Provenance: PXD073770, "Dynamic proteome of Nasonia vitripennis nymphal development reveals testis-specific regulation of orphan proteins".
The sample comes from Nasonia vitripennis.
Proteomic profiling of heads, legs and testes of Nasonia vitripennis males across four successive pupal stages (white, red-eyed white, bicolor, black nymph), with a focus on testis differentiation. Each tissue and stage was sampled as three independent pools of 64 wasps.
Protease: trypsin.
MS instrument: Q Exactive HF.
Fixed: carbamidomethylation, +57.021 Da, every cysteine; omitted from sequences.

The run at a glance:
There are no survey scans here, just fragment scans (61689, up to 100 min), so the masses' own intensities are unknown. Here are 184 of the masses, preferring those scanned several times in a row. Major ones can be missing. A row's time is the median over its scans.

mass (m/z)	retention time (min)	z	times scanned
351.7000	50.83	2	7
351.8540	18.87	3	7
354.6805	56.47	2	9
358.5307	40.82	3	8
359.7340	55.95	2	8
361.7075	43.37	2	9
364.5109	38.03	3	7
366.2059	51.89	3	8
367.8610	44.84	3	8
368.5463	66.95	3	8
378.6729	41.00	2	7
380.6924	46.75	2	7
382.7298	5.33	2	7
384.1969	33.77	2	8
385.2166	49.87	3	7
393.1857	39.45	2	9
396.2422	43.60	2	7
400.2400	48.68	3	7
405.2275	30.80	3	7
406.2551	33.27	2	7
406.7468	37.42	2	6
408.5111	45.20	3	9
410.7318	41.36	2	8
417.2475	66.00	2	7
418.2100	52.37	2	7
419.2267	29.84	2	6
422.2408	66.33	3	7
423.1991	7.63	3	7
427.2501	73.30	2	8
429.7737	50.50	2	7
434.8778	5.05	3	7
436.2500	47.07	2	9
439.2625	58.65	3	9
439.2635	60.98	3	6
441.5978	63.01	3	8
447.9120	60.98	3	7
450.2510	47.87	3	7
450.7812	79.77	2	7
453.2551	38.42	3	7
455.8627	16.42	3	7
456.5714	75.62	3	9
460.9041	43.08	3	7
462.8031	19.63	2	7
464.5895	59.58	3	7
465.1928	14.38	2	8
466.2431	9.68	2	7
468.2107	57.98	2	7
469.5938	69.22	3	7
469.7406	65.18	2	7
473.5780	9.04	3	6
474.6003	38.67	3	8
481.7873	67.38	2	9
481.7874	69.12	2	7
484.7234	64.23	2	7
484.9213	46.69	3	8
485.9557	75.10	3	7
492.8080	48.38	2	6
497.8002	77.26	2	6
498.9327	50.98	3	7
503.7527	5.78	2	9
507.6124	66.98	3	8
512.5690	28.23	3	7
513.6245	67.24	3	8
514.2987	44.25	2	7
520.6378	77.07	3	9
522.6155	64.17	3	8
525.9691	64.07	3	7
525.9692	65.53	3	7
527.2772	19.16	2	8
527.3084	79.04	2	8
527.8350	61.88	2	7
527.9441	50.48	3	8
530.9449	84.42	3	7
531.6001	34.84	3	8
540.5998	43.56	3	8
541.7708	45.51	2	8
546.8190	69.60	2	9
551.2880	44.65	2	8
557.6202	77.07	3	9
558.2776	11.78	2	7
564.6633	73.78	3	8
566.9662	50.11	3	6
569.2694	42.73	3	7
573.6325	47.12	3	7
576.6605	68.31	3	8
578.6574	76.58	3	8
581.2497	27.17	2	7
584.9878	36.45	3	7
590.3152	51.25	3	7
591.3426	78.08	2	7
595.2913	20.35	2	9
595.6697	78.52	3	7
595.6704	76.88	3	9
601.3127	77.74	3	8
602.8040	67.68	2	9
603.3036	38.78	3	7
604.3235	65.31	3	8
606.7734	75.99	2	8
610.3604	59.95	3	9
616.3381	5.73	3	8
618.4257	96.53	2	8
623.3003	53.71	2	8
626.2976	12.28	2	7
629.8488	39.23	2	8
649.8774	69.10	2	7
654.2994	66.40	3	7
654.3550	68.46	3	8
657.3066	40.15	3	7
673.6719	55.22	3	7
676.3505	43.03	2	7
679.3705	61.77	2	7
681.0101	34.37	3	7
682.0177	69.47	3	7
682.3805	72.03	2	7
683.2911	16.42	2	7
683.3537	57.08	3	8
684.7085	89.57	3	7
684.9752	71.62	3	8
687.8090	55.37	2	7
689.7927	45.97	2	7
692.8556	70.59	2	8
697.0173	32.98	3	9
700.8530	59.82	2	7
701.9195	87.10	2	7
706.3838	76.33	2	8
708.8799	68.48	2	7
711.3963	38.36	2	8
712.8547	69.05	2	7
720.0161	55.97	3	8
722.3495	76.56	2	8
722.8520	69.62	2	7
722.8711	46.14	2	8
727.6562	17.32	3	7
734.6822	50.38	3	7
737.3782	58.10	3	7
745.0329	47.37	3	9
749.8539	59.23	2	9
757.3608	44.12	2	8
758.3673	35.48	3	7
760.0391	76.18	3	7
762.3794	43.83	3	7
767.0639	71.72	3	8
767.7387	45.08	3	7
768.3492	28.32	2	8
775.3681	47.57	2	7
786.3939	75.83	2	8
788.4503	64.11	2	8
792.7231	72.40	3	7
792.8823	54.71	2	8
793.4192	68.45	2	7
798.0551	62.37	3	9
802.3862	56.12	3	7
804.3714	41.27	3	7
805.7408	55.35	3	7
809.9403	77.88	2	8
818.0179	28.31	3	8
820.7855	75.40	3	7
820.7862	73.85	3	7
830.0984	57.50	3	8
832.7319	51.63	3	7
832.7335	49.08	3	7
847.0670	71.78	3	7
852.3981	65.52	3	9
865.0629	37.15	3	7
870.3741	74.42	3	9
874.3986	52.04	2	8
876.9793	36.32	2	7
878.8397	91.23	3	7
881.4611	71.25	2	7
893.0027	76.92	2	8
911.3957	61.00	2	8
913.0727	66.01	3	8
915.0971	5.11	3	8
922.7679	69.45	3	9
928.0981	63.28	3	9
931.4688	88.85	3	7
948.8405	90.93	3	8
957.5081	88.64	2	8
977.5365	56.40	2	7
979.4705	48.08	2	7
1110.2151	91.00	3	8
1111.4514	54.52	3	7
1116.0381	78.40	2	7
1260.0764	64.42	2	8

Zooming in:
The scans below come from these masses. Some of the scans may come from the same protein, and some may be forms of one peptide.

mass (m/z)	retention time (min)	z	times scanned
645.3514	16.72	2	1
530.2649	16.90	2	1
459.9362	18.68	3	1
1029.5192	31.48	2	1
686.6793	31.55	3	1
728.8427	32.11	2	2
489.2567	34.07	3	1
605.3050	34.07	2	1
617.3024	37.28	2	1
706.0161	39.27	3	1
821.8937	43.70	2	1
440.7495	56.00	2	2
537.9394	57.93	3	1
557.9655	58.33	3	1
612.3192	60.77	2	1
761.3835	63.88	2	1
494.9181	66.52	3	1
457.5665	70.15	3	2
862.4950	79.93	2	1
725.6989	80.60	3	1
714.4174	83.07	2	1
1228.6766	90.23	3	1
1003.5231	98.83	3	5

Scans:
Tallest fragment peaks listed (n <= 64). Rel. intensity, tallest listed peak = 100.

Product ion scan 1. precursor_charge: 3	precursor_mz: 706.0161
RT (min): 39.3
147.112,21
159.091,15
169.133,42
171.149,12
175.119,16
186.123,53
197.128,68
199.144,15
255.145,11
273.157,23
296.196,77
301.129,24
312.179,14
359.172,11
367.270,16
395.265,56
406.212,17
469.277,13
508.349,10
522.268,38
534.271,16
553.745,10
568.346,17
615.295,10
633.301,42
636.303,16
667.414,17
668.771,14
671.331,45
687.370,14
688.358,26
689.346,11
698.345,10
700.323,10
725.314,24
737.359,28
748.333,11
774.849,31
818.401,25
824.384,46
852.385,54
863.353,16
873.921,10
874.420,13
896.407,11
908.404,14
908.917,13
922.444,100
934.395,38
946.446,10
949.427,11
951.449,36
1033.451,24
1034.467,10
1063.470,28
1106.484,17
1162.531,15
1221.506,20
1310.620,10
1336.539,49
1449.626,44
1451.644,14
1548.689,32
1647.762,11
Proposed peptide: SGKPVVVIDDCQFHQCVK
Confidence in the match: 99%
Protein: MHD domain-containing protein (100114041, A0A7M7QWJ2)
Ion assignments: y1 = 147.112, b3-H2O = 255.145, b3 = 273.157, PVV internal = 296.196, PVVV internal = 395.265, y3 = 406.212, b5 = 469.277, PVVVI internal = 508.349, y4 = 534.271, y8++ = 553.745, b6 = 568.346, y15+++ = 615.295, b7 = 667.414, y10++ = 668.771, y5 = 671.331, y11++ = 725.314, y12++ = 774.849, y6 = 818.401, y13++ = 824.384, y14++ = 873.921, y14++ isotope = 874.420, y15++ = 922.444, y7 = 946.446, y8 = 1106.484, y9 = 1221.506, y10 = 1336.539, y11 = 1449.626, y12 = 1548.689, y13 = 1647.762
Further peaks fit a co-eluting peptide: DKIQQM(+15.99)SSEVVDTNPYSR, 3+, precursor 705.00. Ions: y1 = 175.119, y4 = 522.268, y6 = 737.359, y7 = 852.385, y8 = 951.449, b9 = 1063.470

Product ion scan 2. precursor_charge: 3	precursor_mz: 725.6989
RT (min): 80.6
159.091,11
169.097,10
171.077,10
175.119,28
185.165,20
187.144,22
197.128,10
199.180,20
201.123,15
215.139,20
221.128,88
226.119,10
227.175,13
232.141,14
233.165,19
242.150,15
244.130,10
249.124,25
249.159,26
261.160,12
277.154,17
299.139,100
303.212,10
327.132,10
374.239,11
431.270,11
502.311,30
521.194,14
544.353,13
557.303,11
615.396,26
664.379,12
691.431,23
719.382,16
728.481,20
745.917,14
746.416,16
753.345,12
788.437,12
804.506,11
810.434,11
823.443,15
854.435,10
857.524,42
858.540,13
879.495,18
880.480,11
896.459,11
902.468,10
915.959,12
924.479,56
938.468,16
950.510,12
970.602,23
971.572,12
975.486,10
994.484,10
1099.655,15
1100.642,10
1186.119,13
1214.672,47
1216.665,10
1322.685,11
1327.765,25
Proposed peptide: not identified
Some peaks fit a peptide that may have been co-isolated: YYGGNEYIDEIELLAQKR, 3+, precursor 725.36. Ions: y1 = 175.119, y2 = 303.212, b2 = 327.132, y3 = 431.270, y4 = 502.311, y5 = 615.396, y6 = 728.481, y7 = 857.524, y8 = 970.602, y10 = 1214.672, y11 = 1327.765

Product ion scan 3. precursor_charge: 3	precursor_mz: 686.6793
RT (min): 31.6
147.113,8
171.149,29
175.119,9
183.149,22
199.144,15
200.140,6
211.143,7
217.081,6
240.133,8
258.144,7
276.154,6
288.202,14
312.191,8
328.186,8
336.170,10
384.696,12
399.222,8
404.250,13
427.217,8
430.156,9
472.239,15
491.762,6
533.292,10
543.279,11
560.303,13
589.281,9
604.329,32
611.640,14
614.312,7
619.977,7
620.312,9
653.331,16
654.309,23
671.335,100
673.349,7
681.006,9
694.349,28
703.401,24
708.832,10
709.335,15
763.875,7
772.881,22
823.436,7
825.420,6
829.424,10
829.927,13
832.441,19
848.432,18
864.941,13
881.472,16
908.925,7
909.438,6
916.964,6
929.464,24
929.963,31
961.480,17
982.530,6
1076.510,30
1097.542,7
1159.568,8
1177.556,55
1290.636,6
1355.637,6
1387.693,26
Proposed peptide: KIDDAQPLTDEEVAEKEK
Confidence in the match: 99%
Protein: Chromatin-remodeling complex ATPase chain Iswi (A0A7M7T655)
Ion assignments: y1 = 147.113, PL-CO internal = 183.149, PL internal = 211.143, TD internal = 217.081, y2-H2O = 258.144, y2 = 276.154, PLT internal = 312.191, b6++ = 336.170, b7++ = 384.696, y3 = 404.250, PLTD internal = 427.217, DDAQ internal = 430.156, b4 = 472.239, b9++ = 491.762, y4 = 533.292, b5 = 543.279, y10++ = 589.281, y5 = 604.329, b6-H2O = 653.331, b6-NH3 = 654.309, b6 = 671.335, parent-NH3+++ = 681.006, y12++ = 694.349, y6 = 703.401, y7 = 832.441, b8 = 881.472, y16++ = 908.925, y8 = 961.480, y9 = 1076.510, b10 = 1097.542, y10 = 1177.556, y11 = 1290.636, b12 = 1355.637, y12 = 1387.693

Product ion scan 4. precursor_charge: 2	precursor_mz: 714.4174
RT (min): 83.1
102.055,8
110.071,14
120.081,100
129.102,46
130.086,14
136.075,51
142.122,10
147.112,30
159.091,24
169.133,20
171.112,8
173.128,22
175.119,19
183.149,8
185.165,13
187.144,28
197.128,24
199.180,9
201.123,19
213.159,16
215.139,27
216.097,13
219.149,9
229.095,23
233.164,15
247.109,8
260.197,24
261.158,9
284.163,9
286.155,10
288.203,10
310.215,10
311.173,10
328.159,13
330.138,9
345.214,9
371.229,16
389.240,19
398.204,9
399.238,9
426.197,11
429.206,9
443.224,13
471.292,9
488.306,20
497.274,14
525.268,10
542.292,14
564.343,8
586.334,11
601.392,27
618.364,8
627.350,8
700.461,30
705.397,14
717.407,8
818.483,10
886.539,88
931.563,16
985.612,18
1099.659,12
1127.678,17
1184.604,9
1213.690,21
Proposed peptide: LTNNVWVLVELK
Confidence in the match: 99%
Protein: AP complex subunit beta (A0A7M7IQT8)
Ion assignments: imm E = 102.055, y1-H2O = 129.102, y1-NH3 = 130.086, y1 = 147.112, imm W = 159.091, VL-CO internal = 185.165, a2 = 187.144, b2-H2O = 197.128, VL internal = 213.159, b2 = 215.139, TN internal = 216.097, NN internal = 229.095, y2 = 260.197, VW internal = 286.155, b3-H2O = 311.173, NNV internal = 328.159, TNN internal = 330.138, y3-H2O = 371.229, y3 = 389.240, WVL internal = 399.238, b4-NH3 = 426.197, TNNV internal = 429.206, b4 = 443.224, y4 = 488.306, b5-NH3 = 525.268, b5 = 542.292, y5 = 601.392, y6 = 700.461, y7 = 886.539, y8 = 985.612, y9 = 1099.659, y10 = 1213.690

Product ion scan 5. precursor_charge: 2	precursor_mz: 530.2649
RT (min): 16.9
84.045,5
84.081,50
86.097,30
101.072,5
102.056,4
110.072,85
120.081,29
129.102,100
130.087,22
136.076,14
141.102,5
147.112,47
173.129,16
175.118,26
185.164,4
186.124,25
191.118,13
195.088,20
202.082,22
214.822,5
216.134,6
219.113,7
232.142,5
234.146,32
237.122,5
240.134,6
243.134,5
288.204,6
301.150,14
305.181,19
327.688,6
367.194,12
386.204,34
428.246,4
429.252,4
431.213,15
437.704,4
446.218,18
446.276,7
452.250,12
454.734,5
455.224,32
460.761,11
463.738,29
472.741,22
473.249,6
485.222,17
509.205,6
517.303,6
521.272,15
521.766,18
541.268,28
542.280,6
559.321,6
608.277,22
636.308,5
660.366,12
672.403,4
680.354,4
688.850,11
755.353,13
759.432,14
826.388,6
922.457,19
Proposed peptide: HGANEVFASK
Confidence in the match: 99%
Protein: Chromatin-remodeling complex ATPase chain Iswi (A0A7M7T655)
Ion assignments: imm E-H2O = 84.045, imm K-NH3 = 84.081, imm E = 102.056, imm H = 110.072, imm F = 120.081, y1-H2O = 129.102, y1-NH3 = 130.087, y1 = 147.112, b2 = 195.088, y2-H2O = 216.134, y2 = 234.146, y3 = 305.181, y4 = 452.250, b5 = 509.205, b6 = 608.277, y6 = 680.354, b7 = 755.353, b8 = 826.388, y9 = 922.457

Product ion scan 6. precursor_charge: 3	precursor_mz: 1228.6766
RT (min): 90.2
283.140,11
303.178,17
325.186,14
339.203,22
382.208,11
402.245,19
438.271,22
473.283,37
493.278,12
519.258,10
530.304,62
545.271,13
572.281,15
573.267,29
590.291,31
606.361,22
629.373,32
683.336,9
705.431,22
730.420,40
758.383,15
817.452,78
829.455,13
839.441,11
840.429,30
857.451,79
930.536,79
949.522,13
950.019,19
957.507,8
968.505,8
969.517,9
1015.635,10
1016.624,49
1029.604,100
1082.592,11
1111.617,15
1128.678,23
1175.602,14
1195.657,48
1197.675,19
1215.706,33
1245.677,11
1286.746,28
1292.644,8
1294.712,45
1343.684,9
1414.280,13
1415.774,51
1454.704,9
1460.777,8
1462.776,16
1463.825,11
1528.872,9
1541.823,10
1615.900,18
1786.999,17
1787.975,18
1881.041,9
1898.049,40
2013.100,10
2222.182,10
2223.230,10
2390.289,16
Proposed peptide: NSFGLAPAVPLQVPAPLNPGQSIEASVVLSTVGAVQR
Confidence in the match: 99%
Protein: AP complex subunit beta (A0A7M7IQT8)
Ion assignments: PGQ internal = 283.140, y2 = 303.178, QVP internal = 325.186, PLQ internal = 339.203, LNPG internal = 382.208, y3 = 402.245, VPLQ internal = 438.271, y4 = 473.283, PAPLN internal = 493.278, b5 = 519.258, y5 = 530.304, b6-H2O = 572.281, b6-NH3 = 573.267, b6 = 590.291, PAVPLQ internal = 606.361, y6 = 629.373, y7 = 730.420, b8 = 758.383, y8 = 817.452, a9 = 829.455, b9-H2O = 839.441, b9-NH3 = 840.429, b9 = 857.451, y9 = 930.536, y19++ = 949.522, y19++ isotope = 950.019, y10 = 1029.604, y22++ = 1111.617, y11 = 1128.678, b12 = 1195.657, y12 = 1215.706, y13 = 1286.746, b13 = 1294.712, y28++ = 1414.280, y14 = 1415.774, y29++ = 1463.825, y15 = 1528.872, y16 = 1615.900, b18 = 1786.999, y19 = 1898.049, y24 = 2390.289

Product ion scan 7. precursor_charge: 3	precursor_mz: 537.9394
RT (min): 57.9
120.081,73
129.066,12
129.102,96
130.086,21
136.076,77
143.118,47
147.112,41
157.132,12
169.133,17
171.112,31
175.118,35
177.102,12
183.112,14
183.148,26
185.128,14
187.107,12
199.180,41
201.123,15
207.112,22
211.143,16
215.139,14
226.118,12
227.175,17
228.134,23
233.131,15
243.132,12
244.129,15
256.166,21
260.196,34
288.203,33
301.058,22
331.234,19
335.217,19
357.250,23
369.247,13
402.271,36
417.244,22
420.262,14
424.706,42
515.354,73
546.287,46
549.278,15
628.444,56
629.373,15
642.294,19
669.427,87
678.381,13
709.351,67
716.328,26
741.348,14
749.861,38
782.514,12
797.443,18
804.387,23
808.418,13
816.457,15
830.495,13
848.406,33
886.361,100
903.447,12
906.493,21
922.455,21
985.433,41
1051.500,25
Proposed peptide: LGFDKENVYEELR
Confidence in the match: 99%
Protein: Chromatin-remodeling complex ATPase chain Iswi (A0A7M7T655)
Ion assignments: imm F = 120.081, imm Y = 136.076, a2 = 143.118, b2 = 171.112, y1 = 175.118, y2 = 288.203, y3 = 417.244, y4 = 546.287, y5 = 709.351, y12-NH3++ = 741.348, y12++ = 749.861, b7 = 804.387, y6 = 808.418, b8 = 903.447, y7 = 922.455, y8 = 1051.500
Further peaks fit a co-eluting peptide: ANNRADEDVIIAALK, 3+, precursor 538.29. Ions: y1 = 147.112, y2 = 260.196, y3 = 331.234, y4 = 402.271, y5 = 515.354, b6 = 642.294, b8 = 886.361, b9 = 985.433

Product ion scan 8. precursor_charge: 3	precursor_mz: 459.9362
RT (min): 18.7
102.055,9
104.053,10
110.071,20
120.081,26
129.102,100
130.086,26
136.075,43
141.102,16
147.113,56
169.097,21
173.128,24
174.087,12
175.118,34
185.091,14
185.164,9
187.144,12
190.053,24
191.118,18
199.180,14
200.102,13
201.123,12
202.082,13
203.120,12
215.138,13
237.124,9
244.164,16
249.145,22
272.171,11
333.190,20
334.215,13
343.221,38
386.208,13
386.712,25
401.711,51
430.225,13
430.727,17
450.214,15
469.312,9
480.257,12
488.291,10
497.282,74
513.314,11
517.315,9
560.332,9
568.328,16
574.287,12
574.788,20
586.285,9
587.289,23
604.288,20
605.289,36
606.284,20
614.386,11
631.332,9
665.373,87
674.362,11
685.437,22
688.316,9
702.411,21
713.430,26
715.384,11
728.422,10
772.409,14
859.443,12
Proposed peptide: RKVESLPAPQPR
Confidence in the match: 99%
Protein: Chromatin-remodeling complex ATPase chain Iswi (A0A7M7T655)
Ion assignments: imm E = 102.055, y1 = 175.118, y4++ = 249.145, y2 = 272.171, y6++ = 333.190, y4-NH3 = 480.257, y4 = 497.282, b4 = 513.314, y6 = 665.373, a6 = 685.437, b6 = 713.430

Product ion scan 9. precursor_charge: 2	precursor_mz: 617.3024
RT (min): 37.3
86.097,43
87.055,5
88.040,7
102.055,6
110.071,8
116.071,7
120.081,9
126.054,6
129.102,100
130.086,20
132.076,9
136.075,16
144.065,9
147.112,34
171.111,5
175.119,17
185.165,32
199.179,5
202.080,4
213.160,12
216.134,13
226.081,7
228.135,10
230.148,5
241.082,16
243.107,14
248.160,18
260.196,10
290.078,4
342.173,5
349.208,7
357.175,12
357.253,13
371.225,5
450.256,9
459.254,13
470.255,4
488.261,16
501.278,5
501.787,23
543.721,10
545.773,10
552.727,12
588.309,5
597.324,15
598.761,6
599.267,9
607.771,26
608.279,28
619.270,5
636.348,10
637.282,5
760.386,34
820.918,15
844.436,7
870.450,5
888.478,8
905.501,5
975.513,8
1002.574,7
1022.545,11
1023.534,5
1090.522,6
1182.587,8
Proposed peptide: (+42.01)-TDSKYFTTTK
Confidence in the match: 99%
Protein: AP complex subunit beta (A0A7M7IQT8)
Ion assignments: imm D = 88.040, a1 = 116.071, imm F = 120.081, y1-H2O = 129.102, y1-NH3 = 130.086, imm Y = 136.075, b1 = 144.065, y1 = 147.112, y2-H2O = 230.148, b2-H2O = 241.082, y2 = 248.160, y3 = 349.208, y4 = 450.256, y8++ = 488.261, y9++ = 545.773, y5 = 597.324, b5-H2O = 619.270, b5 = 637.282, y6 = 760.386, y7 = 888.478, y8 = 975.513

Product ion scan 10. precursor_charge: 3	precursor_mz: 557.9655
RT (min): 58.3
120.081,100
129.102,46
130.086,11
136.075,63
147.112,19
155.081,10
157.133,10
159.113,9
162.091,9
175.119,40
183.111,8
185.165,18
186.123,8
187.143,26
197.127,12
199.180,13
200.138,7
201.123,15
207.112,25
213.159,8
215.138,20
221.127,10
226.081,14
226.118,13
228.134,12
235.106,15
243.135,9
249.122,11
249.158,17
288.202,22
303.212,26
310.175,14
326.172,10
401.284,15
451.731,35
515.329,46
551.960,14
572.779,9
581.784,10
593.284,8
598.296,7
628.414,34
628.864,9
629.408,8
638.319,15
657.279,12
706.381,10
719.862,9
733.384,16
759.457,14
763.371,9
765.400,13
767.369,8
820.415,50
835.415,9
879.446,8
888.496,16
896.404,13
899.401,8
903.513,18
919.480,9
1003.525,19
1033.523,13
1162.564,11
Proposed peptide: QNALNKDEMLNIIR
Confidence in the match: 99%
Protein: Chromatin-remodeling complex ATPase chain Iswi (A0A7M7T655)
Ion assignments: y1 = 175.119, b2-NH3 = 226.081, y2 = 288.202, y3 = 401.284, y4 = 515.329, parent-H2O+++ = 551.960, y5 = 628.414, y6 = 759.457, b7-NH3 = 767.369, y7 = 888.496, b8-NH3 = 896.404, y8 = 1003.525
Further peaks fit a co-eluting peptide: FSYLENVSSDLDKR, 3+, precursor 558.28. Ions: b2 = 235.106, y2 = 303.212, y6 = 733.384, y7 = 820.415, y8 = 919.480, y9 = 1033.523, y10 = 1162.564

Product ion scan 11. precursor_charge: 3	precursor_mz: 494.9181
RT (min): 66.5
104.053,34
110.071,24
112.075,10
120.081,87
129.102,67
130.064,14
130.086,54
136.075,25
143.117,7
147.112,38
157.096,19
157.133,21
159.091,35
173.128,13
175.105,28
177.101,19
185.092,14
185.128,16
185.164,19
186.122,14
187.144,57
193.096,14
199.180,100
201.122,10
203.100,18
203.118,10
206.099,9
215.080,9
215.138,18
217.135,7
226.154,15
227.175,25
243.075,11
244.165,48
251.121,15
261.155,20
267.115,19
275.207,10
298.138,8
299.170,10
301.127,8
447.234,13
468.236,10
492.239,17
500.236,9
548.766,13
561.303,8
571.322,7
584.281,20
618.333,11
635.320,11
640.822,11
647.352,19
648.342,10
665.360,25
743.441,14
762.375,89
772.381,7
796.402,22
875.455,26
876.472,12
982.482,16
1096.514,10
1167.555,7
Proposed peptide: TTLANWMNEFKK
Confidence in the match: 99%
Protein: Chromatin-remodeling complex ATPase chain Iswi (A0A7M7T655)
Ion assignments: imm M = 104.053, imm F = 120.081, y1-H2O = 129.102, y1-NH3 = 130.086, y1 = 147.112, imm W = 159.091, a2 = 175.105, b2-H2O = 185.092, b2 = 203.100, y2 = 275.207, LAN internal = 299.170, y8++ = 548.766, y9++ = 584.281, y10++ = 640.822, y5-H2O = 647.352, y5-NH3 = 648.342, y5 = 665.360, y6 = 796.402, y7 = 982.482, y8 = 1096.514, y9 = 1167.555

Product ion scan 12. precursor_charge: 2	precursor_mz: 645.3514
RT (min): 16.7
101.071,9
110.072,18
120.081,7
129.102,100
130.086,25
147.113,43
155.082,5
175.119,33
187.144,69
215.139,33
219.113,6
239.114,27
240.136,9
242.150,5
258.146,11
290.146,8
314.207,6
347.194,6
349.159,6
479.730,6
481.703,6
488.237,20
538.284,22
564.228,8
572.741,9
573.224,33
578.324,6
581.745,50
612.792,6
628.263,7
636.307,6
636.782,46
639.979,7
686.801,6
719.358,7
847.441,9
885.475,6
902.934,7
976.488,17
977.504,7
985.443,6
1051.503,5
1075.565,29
Proposed peptide: TIVEKEESVQK
Confidence in the match: 99%
Protein: Protein CIP2A (A0A7M7GB22)
Ion assignments: imm Q = 101.071, y1-H2O = 129.102, y1-NH3 = 130.086, y1 = 147.113, a2 = 187.144, b2 = 215.139, y2-NH3 = 258.146, b3 = 314.207, y9++ = 538.284, y6 = 719.358, y7 = 847.441, y8 = 976.488, y9 = 1075.565

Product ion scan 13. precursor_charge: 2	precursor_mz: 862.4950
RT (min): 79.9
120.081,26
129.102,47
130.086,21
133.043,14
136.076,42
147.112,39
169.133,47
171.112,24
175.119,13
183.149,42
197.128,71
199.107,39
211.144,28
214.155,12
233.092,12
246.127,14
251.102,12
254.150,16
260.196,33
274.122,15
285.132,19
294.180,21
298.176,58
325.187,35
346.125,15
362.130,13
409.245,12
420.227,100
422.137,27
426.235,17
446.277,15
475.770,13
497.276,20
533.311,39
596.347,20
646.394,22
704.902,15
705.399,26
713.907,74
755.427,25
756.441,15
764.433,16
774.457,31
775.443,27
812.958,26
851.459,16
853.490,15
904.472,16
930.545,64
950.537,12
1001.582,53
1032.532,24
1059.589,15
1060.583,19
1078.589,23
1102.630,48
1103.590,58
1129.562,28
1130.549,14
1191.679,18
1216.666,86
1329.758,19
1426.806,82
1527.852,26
Proposed peptide: VPTPLNTAGVQLICLK
Confidence in the match: 99%
Protein: MHD domain-containing protein (100114041, A0A7M7QWJ2)
Ion assignments: y1-H2O = 129.102, y1-NH3 = 130.086, imm C(cam) = 133.043, y1 = 147.112, a2 = 169.133, PT-CO internal = 171.112, PL-CO internal = 183.149, b2 = 197.128, PT internal = 199.107, PL internal = 211.144, IC-CO internal = 246.127, y2 = 260.196, IC internal = 274.122, b3 = 298.176, PLN internal = 325.187, PTPL internal = 409.245, y3 = 420.227, TPLN internal = 426.235, y4 = 533.311, y5 = 646.394, y13-H2O++ = 704.902, b7-H2O = 705.399, y13++ = 713.907, y14-H2O++ = 755.427, y14++ = 764.433, y6 = 774.457, y15++ = 812.958, b9 = 851.459, parent-H2O++ = 853.490, y8 = 930.545, b10 = 950.537, y9 = 1001.582, b11-H2O = 1060.583, b11 = 1078.589, y10 = 1102.630, b12 = 1191.679, y11 = 1216.666, y12 = 1329.758, y13 = 1426.806, y14 = 1527.852

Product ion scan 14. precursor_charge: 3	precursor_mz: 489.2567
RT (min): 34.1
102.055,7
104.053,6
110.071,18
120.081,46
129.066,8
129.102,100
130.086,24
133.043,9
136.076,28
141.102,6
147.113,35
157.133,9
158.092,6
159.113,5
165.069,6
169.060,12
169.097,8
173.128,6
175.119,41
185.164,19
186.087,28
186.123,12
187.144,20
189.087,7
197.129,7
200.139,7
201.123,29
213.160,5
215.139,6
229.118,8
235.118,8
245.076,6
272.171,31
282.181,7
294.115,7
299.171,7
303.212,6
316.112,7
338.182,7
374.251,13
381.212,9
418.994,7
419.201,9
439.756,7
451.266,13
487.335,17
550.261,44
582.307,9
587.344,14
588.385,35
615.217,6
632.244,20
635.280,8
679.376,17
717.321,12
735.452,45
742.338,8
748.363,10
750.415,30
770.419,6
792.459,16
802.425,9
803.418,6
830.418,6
Proposed peptide: M(+15.99)QQNNVFTIAKR
Confidence in the match: 99%
Protein: AP complex subunit beta (A0A7M7IQT8)
Ion assignments: imm M = 104.053, imm F = 120.081, y1-NH3 = 158.092, y1 = 175.119, y2 = 303.212, y3 = 374.251, y4 = 487.335, y5 = 588.385, b5-NH3 = 615.217, b5 = 632.244, y6 = 735.452

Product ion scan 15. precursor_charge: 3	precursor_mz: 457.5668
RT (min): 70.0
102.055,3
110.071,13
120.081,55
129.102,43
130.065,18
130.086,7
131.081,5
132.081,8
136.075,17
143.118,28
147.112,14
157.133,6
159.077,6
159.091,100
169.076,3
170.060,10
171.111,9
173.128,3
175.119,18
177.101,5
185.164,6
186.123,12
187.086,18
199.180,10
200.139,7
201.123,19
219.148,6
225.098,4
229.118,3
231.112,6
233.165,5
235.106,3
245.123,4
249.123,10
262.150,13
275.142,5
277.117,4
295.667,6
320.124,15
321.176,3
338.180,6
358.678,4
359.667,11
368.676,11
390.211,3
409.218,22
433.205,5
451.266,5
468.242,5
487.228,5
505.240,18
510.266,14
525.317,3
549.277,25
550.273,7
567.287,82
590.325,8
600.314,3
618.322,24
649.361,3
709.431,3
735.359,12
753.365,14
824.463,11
Proposed peptide: GKGFDIWGTFSR
Confidence in the match: 99%
Protein: AP complex subunit beta (A0A7M7IQT8)
Ion assignments: imm F = 120.081, GT-CO internal = 131.081, GT internal = 159.077, imm W = 159.091, y1 = 175.119, b2 = 186.123, DI-CO internal = 201.123, DI internal = 229.118, TF-H2O internal = 231.112, FS internal = 235.106, y2-NH3 = 245.123, TF internal = 249.123, y2 = 262.150, y5-H2O++ = 275.142, GFD internal = 320.124, y6-NH3++ = 368.676, b4 = 390.211, y3 = 409.218, GFDI internal = 433.205, b5-H2O = 487.228, b5 = 505.240, y4 = 510.266, y5-H2O = 549.277, y5 = 567.287, a6 = 590.325, b6-H2O = 600.314, b6 = 618.322, y6-H2O = 735.359, y6 = 753.365

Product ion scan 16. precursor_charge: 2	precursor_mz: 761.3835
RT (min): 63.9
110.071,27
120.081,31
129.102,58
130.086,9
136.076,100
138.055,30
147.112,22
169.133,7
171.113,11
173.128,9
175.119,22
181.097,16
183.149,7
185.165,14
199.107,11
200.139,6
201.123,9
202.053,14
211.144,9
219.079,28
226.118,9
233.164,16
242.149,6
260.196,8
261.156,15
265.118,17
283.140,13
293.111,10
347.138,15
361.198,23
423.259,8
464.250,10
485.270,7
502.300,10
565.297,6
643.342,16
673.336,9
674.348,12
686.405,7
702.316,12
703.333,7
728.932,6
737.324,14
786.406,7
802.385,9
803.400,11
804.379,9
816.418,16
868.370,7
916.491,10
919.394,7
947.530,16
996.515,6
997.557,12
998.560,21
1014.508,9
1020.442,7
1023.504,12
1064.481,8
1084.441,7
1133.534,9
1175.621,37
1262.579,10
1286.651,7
Proposed peptide: AM(+15.99)QPMGGFAIQLNK
Confidence in the match: 90%
Protein: AP complex subunit beta (A0A7M7IQT8)
Ion assignments: imm F = 120.081, y1-H2O = 129.102, y1-NH3 = 130.086, y1 = 147.112, b2 = 219.079, y2 = 261.156, b3-CH4SO = 283.140, b3 = 347.138, y4-NH3 = 485.270, y4 = 502.300, y9 = 947.530, y11 = 1175.621, y12-NH3 = 1286.651

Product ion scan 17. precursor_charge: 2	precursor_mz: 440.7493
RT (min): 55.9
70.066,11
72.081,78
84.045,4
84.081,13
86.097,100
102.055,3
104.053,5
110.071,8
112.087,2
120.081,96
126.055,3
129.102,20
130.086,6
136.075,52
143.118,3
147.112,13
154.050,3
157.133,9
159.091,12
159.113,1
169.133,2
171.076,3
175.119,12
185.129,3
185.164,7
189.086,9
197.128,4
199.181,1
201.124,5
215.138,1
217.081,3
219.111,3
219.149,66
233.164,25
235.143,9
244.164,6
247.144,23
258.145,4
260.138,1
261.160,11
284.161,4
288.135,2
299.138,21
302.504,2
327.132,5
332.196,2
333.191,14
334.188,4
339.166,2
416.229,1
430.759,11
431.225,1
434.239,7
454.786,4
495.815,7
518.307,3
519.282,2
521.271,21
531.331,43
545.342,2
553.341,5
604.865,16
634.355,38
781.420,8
Proposed peptide: VFLSTWK
Confidence in the match: 99%
Protein: AP complex subunit beta (A0A7M7IQT8)
Ion assignments: imm V = 72.081, imm K-NH3 = 84.081, imm L/I = 86.097, imm F = 120.081, y1-H2O = 129.102, y1-NH3 = 130.086, y1 = 147.112, imm W = 159.091, ST-H2O internal = 171.076, ST internal = 189.086, LS internal = 201.124, a2 = 219.149, FL-CO internal = 233.164, b2 = 247.144, TW-CO internal = 260.138, FL internal = 261.160, TW internal = 288.135, y2 = 333.191, y3-H2O = 416.229, y3 = 434.239, y4 = 521.271, y5 = 634.355, y6 = 781.420

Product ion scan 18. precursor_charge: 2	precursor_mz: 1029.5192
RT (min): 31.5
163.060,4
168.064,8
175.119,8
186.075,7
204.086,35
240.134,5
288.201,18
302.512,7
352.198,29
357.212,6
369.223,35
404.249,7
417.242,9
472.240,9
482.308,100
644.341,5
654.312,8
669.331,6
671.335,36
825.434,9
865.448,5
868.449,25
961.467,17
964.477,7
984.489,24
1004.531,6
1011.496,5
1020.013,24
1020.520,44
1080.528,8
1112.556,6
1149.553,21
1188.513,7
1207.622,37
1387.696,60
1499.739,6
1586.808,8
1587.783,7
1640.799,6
The same neutral mass as scan 3, in a different charge state and at about the same time. The peaks in common include scan 3's b4, b6, y3 and y12.
Proposed peptide: KIDDAQPLTDEEVAEKEK
Confidence in the match: 90%
Protein: Chromatin-remodeling complex ATPase chain Iswi (A0A7M7T655)
Ion assignments: b3 = 357.212, y3 = 404.249, b4 = 472.240, b6-NH3 = 654.312, b6 = 671.335, parent-H2O++ = 1020.520, b10-NH3 = 1080.528, y12 = 1387.696, y14 = 1586.808

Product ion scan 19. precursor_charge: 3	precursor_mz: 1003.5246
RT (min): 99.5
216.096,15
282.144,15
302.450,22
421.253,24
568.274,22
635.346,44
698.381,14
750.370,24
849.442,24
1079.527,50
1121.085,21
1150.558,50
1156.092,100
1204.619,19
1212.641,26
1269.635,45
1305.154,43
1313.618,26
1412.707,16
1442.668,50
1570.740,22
Proposed peptide: LASQANIAQVLSELKEYATEVDVDFVR
Confidence in the match: 99%
Protein: AP complex subunit beta (A0A7M7IQT8)
Ion assignments: SQ internal = 216.096, y3 = 421.253, b6-NH3 = 568.274, y5 = 635.346, b7 = 698.381, y6 = 750.370, y7 = 849.442, y9 = 1079.527, b21-H2O++ = 1121.085, y10 = 1150.558, y20++ = 1156.092, y21++ = 1212.641, y22++ = 1269.635, y23++ = 1305.154, y11 = 1313.618, y25++ = 1412.707, y12 = 1442.668, y13 = 1570.740

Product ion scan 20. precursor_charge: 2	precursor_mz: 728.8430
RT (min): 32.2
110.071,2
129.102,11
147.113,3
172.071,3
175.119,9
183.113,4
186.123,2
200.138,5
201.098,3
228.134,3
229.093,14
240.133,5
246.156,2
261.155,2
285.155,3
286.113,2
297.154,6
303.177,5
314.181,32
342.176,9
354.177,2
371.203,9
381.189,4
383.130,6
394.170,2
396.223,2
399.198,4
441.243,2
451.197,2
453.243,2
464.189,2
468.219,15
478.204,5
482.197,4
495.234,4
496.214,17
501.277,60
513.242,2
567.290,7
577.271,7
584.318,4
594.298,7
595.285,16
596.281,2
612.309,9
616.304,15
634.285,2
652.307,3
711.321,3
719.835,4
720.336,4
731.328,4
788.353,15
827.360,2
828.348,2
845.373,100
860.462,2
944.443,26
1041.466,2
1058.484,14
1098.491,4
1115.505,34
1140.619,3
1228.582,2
Proposed peptide: GGGGLGNVGGDDPTGAR
Confidence in the match: 99%
Protein: MHD domain-containing protein (100114041, A0A7M7QWJ2)
Ion assignments: b3 = 172.071, y1 = 175.119, a4 = 201.098, GGL internal = 228.134, b4 = 229.093, y2 = 246.156, LGN internal = 285.155, y3 = 303.177, a5 = 314.181, b5 = 342.176, a6 = 371.203, b6-H2O = 381.189, b6 = 399.198, b7-H2O = 495.234, b7-NH3 = 496.214, y5 = 501.277, b7 = 513.242, a8 = 584.318, b8-H2O = 594.298, b8-NH3 = 595.285, b8 = 612.309, y6 = 616.304, b9-NH3 = 652.307, parent-H2O++ = 719.835, parent-H2O++ isotope = 720.336, y7 = 731.328, y8 = 788.353, y9-H2O = 827.360, y9-NH3 = 828.348, y9 = 845.373, y10 = 944.443, y11-NH3 = 1041.466, y11 = 1058.484, y12 = 1115.505, y13 = 1228.582

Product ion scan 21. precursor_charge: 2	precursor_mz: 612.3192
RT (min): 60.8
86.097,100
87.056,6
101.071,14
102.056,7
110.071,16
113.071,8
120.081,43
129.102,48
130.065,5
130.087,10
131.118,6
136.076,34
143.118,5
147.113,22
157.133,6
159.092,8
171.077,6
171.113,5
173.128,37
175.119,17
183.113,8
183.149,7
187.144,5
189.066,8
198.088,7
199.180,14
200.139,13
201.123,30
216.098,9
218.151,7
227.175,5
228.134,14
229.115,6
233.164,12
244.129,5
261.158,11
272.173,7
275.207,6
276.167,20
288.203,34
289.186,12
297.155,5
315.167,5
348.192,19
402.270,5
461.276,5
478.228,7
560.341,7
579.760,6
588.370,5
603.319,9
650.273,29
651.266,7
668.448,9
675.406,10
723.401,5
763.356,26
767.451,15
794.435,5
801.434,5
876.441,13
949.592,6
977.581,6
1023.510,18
Proposed peptide: TVFLIGDSDTR
Confidence in the match: 99%
Protein: Chromatin-remodeling complex ATPase chain Iswi (A0A7M7T655)
Ion assignments: imm L/I = 86.097, imm F = 120.081, IG-CO internal = 143.118, IG internal = 171.113, a2 = 173.128, y1 = 175.119, b2-H2O = 183.113, LI-CO internal = 199.180, b2 = 201.123, LI internal = 227.175, FL-CO internal = 233.164, FL internal = 261.158, y2 = 276.167, b3 = 348.192, b4 = 461.276, y4 = 478.228, y6 = 650.273, y7 = 763.356, y8 = 876.441, y9 = 1023.510

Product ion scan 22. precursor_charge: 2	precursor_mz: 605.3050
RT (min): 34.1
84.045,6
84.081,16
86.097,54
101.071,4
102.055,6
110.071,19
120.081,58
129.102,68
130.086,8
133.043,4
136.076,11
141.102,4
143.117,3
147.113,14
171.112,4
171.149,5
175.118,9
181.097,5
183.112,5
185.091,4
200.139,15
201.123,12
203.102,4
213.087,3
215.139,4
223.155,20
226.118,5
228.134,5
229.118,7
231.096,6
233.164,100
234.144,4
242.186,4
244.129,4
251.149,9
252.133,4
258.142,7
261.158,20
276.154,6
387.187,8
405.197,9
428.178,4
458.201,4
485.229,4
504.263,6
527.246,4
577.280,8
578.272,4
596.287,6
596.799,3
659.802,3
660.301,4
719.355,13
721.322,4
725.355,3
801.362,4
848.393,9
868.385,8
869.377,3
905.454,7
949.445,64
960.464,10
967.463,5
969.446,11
Proposed peptide: FITENTVEEK
Confidence in the match: 99%
Protein: Chromatin-remodeling complex ATPase chain Iswi (A0A7M7T655)
Ion assignments: imm E-H2O = 84.045, imm K-NH3 = 84.081, imm L/I = 86.097, imm E = 102.055, imm F = 120.081, y1-H2O = 129.102, y1-NH3 = 130.086, y1 = 147.113, TV-H2O internal = 183.112, TV internal = 201.123, TE-CO internal = 203.102, TE-H2O internal = 213.087, IT internal = 215.139, VE internal = 229.118, TE internal = 231.096, a2 = 233.164, y2-H2O = 258.142, b2 = 261.158, y2 = 276.154, y3-H2O = 387.187, y3 = 405.197, y4 = 504.263, y6 = 719.355, y7 = 848.393, y8 = 949.445

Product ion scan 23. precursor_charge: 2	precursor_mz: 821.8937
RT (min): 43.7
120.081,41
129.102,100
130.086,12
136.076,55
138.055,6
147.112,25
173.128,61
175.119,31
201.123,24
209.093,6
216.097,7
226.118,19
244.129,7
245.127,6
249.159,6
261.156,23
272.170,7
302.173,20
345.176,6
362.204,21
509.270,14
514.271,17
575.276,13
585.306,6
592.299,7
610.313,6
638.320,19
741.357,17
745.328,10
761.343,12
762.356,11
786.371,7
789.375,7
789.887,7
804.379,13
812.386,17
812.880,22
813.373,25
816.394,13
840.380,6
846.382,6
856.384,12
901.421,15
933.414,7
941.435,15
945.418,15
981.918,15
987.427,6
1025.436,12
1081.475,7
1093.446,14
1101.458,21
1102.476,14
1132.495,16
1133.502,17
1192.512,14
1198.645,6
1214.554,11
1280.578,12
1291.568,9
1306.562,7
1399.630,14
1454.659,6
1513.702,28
Proposed peptide: KNGQINMDMTFTNK via the M+1 peak
Confidence in the match: 99%
Protein: AP complex subunit beta (A0A7M7IQT8)
Ion assignments: imm F = 120.081, y1-H2O = 129.102, y1-NH3 = 130.086, y1 = 147.112, b2-NH3 = 226.118, y2-NH3 = 244.129, y2 = 261.156, a3 = 272.170, y3-NH3 = 345.176, y3 = 362.204, y4 = 509.270, y5-H2O = 592.299, y5 = 610.313, b6-NH3 = 638.320, y6 = 741.357, parent-H2O++ = 812.386, parent-NH3++ = 812.880, y7 = 856.384, b8 = 901.421, y8 = 987.427, y9 = 1101.458, b10 = 1133.502, y10 = 1214.554, b11 = 1280.578, y12 = 1399.630

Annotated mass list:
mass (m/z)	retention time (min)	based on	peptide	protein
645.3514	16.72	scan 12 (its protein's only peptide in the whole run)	TIVEKEESVQK	Protein CIP2A (A0A7M7GB22) (rests on one peptide)
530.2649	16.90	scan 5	HGANEVFASK	Chromatin-remodeling complex ATPase chain Iswi (A0A7M7T655)
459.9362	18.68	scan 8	RKVESLPAPQPR	Chromatin-remodeling complex ATPase chain Iswi (A0A7M7T655)
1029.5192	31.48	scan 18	KIDDAQPLTDEEVAEKEK	Chromatin-remodeling complex ATPase chain Iswi (A0A7M7T655)
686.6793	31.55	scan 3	KIDDAQPLTDEEVAEKEK	Chromatin-remodeling complex ATPase chain Iswi (A0A7M7T655)
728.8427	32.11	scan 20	GGGGLGNVGGDDPTGAR	MHD domain-containing protein (A0A7M7QWJ2)
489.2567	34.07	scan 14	M(+15.99)QQNNVFTIAKR	AP complex subunit beta (A0A7M7IQT8)
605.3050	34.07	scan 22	FITENTVEEK	Chromatin-remodeling complex ATPase chain Iswi (A0A7M7T655)
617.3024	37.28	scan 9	(+42.01)-TDSKYFTTTK	AP complex subunit beta (A0A7M7IQT8)
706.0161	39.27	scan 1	SGKPVVVIDDCQFHQCVK	MHD domain-containing protein (A0A7M7QWJ2)
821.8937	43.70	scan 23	KNGQINMDMTFTNK via the M+1 peak	AP complex subunit beta (A0A7M7IQT8)
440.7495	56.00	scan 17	VFLSTWK	AP complex subunit beta (A0A7M7IQT8)
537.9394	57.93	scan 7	LGFDKENVYEELR	Chromatin-remodeling complex ATPase chain Iswi (A0A7M7T655)
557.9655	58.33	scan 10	QNALNKDEMLNIIR	Chromatin-remodeling complex ATPase chain Iswi (A0A7M7T655)
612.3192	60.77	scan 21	TVFLIGDSDTR	Chromatin-remodeling complex ATPase chain Iswi (A0A7M7T655)
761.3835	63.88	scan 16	AM(+15.99)QPMGGFAIQLNK	AP complex subunit beta (A0A7M7IQT8)
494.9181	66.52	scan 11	TTLANWMNEFKK	Chromatin-remodeling complex ATPase chain Iswi (A0A7M7T655)
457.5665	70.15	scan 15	GKGFDIWGTFSR	AP complex subunit beta (A0A7M7IQT8)
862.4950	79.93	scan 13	VPTPLNTAGVQLICLK	MHD domain-containing protein (A0A7M7QWJ2)
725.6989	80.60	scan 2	unassigned	-
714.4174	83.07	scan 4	LTNNVWVLVELK	AP complex subunit beta (A0A7M7IQT8)
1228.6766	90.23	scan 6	NSFGLAPAVPLQVPAPLNPGQSIEASVVLSTVGAVQR	AP complex subunit beta (A0A7M7IQT8)
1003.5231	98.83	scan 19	LASQANIAQVLSELKEYATEVDVDFVR	AP complex subunit beta (A0A7M7IQT8)

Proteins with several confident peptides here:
- Scans 1, 13 and 20: 3 peptides of MHD domain-containing protein (100114041, A0A7M7QWJ2). These scans cover residues 227-261 and 332-347 of its 443 residues.
- Scans 3, 5, 7, 8, 10, 11, 18, 21 and 22: 8 peptides of Chromatin-remodeling complex ATPase chain Iswi (A0A7M7T655). These scans cover residues 205-216, 223-233, 573-582, 608-631, 788-805, 931-943 and 1008-1019 of its 1023 residues.
- Scans 4, 6, 9, 14, 15, 16, 17, 19 and 23: 9 peptides of AP complex subunit beta (A0A7M7IQT8). These scans cover residues 2-11, 355-381, 713-789, 829-835, 861-872 and 886-897 of its 930 residues.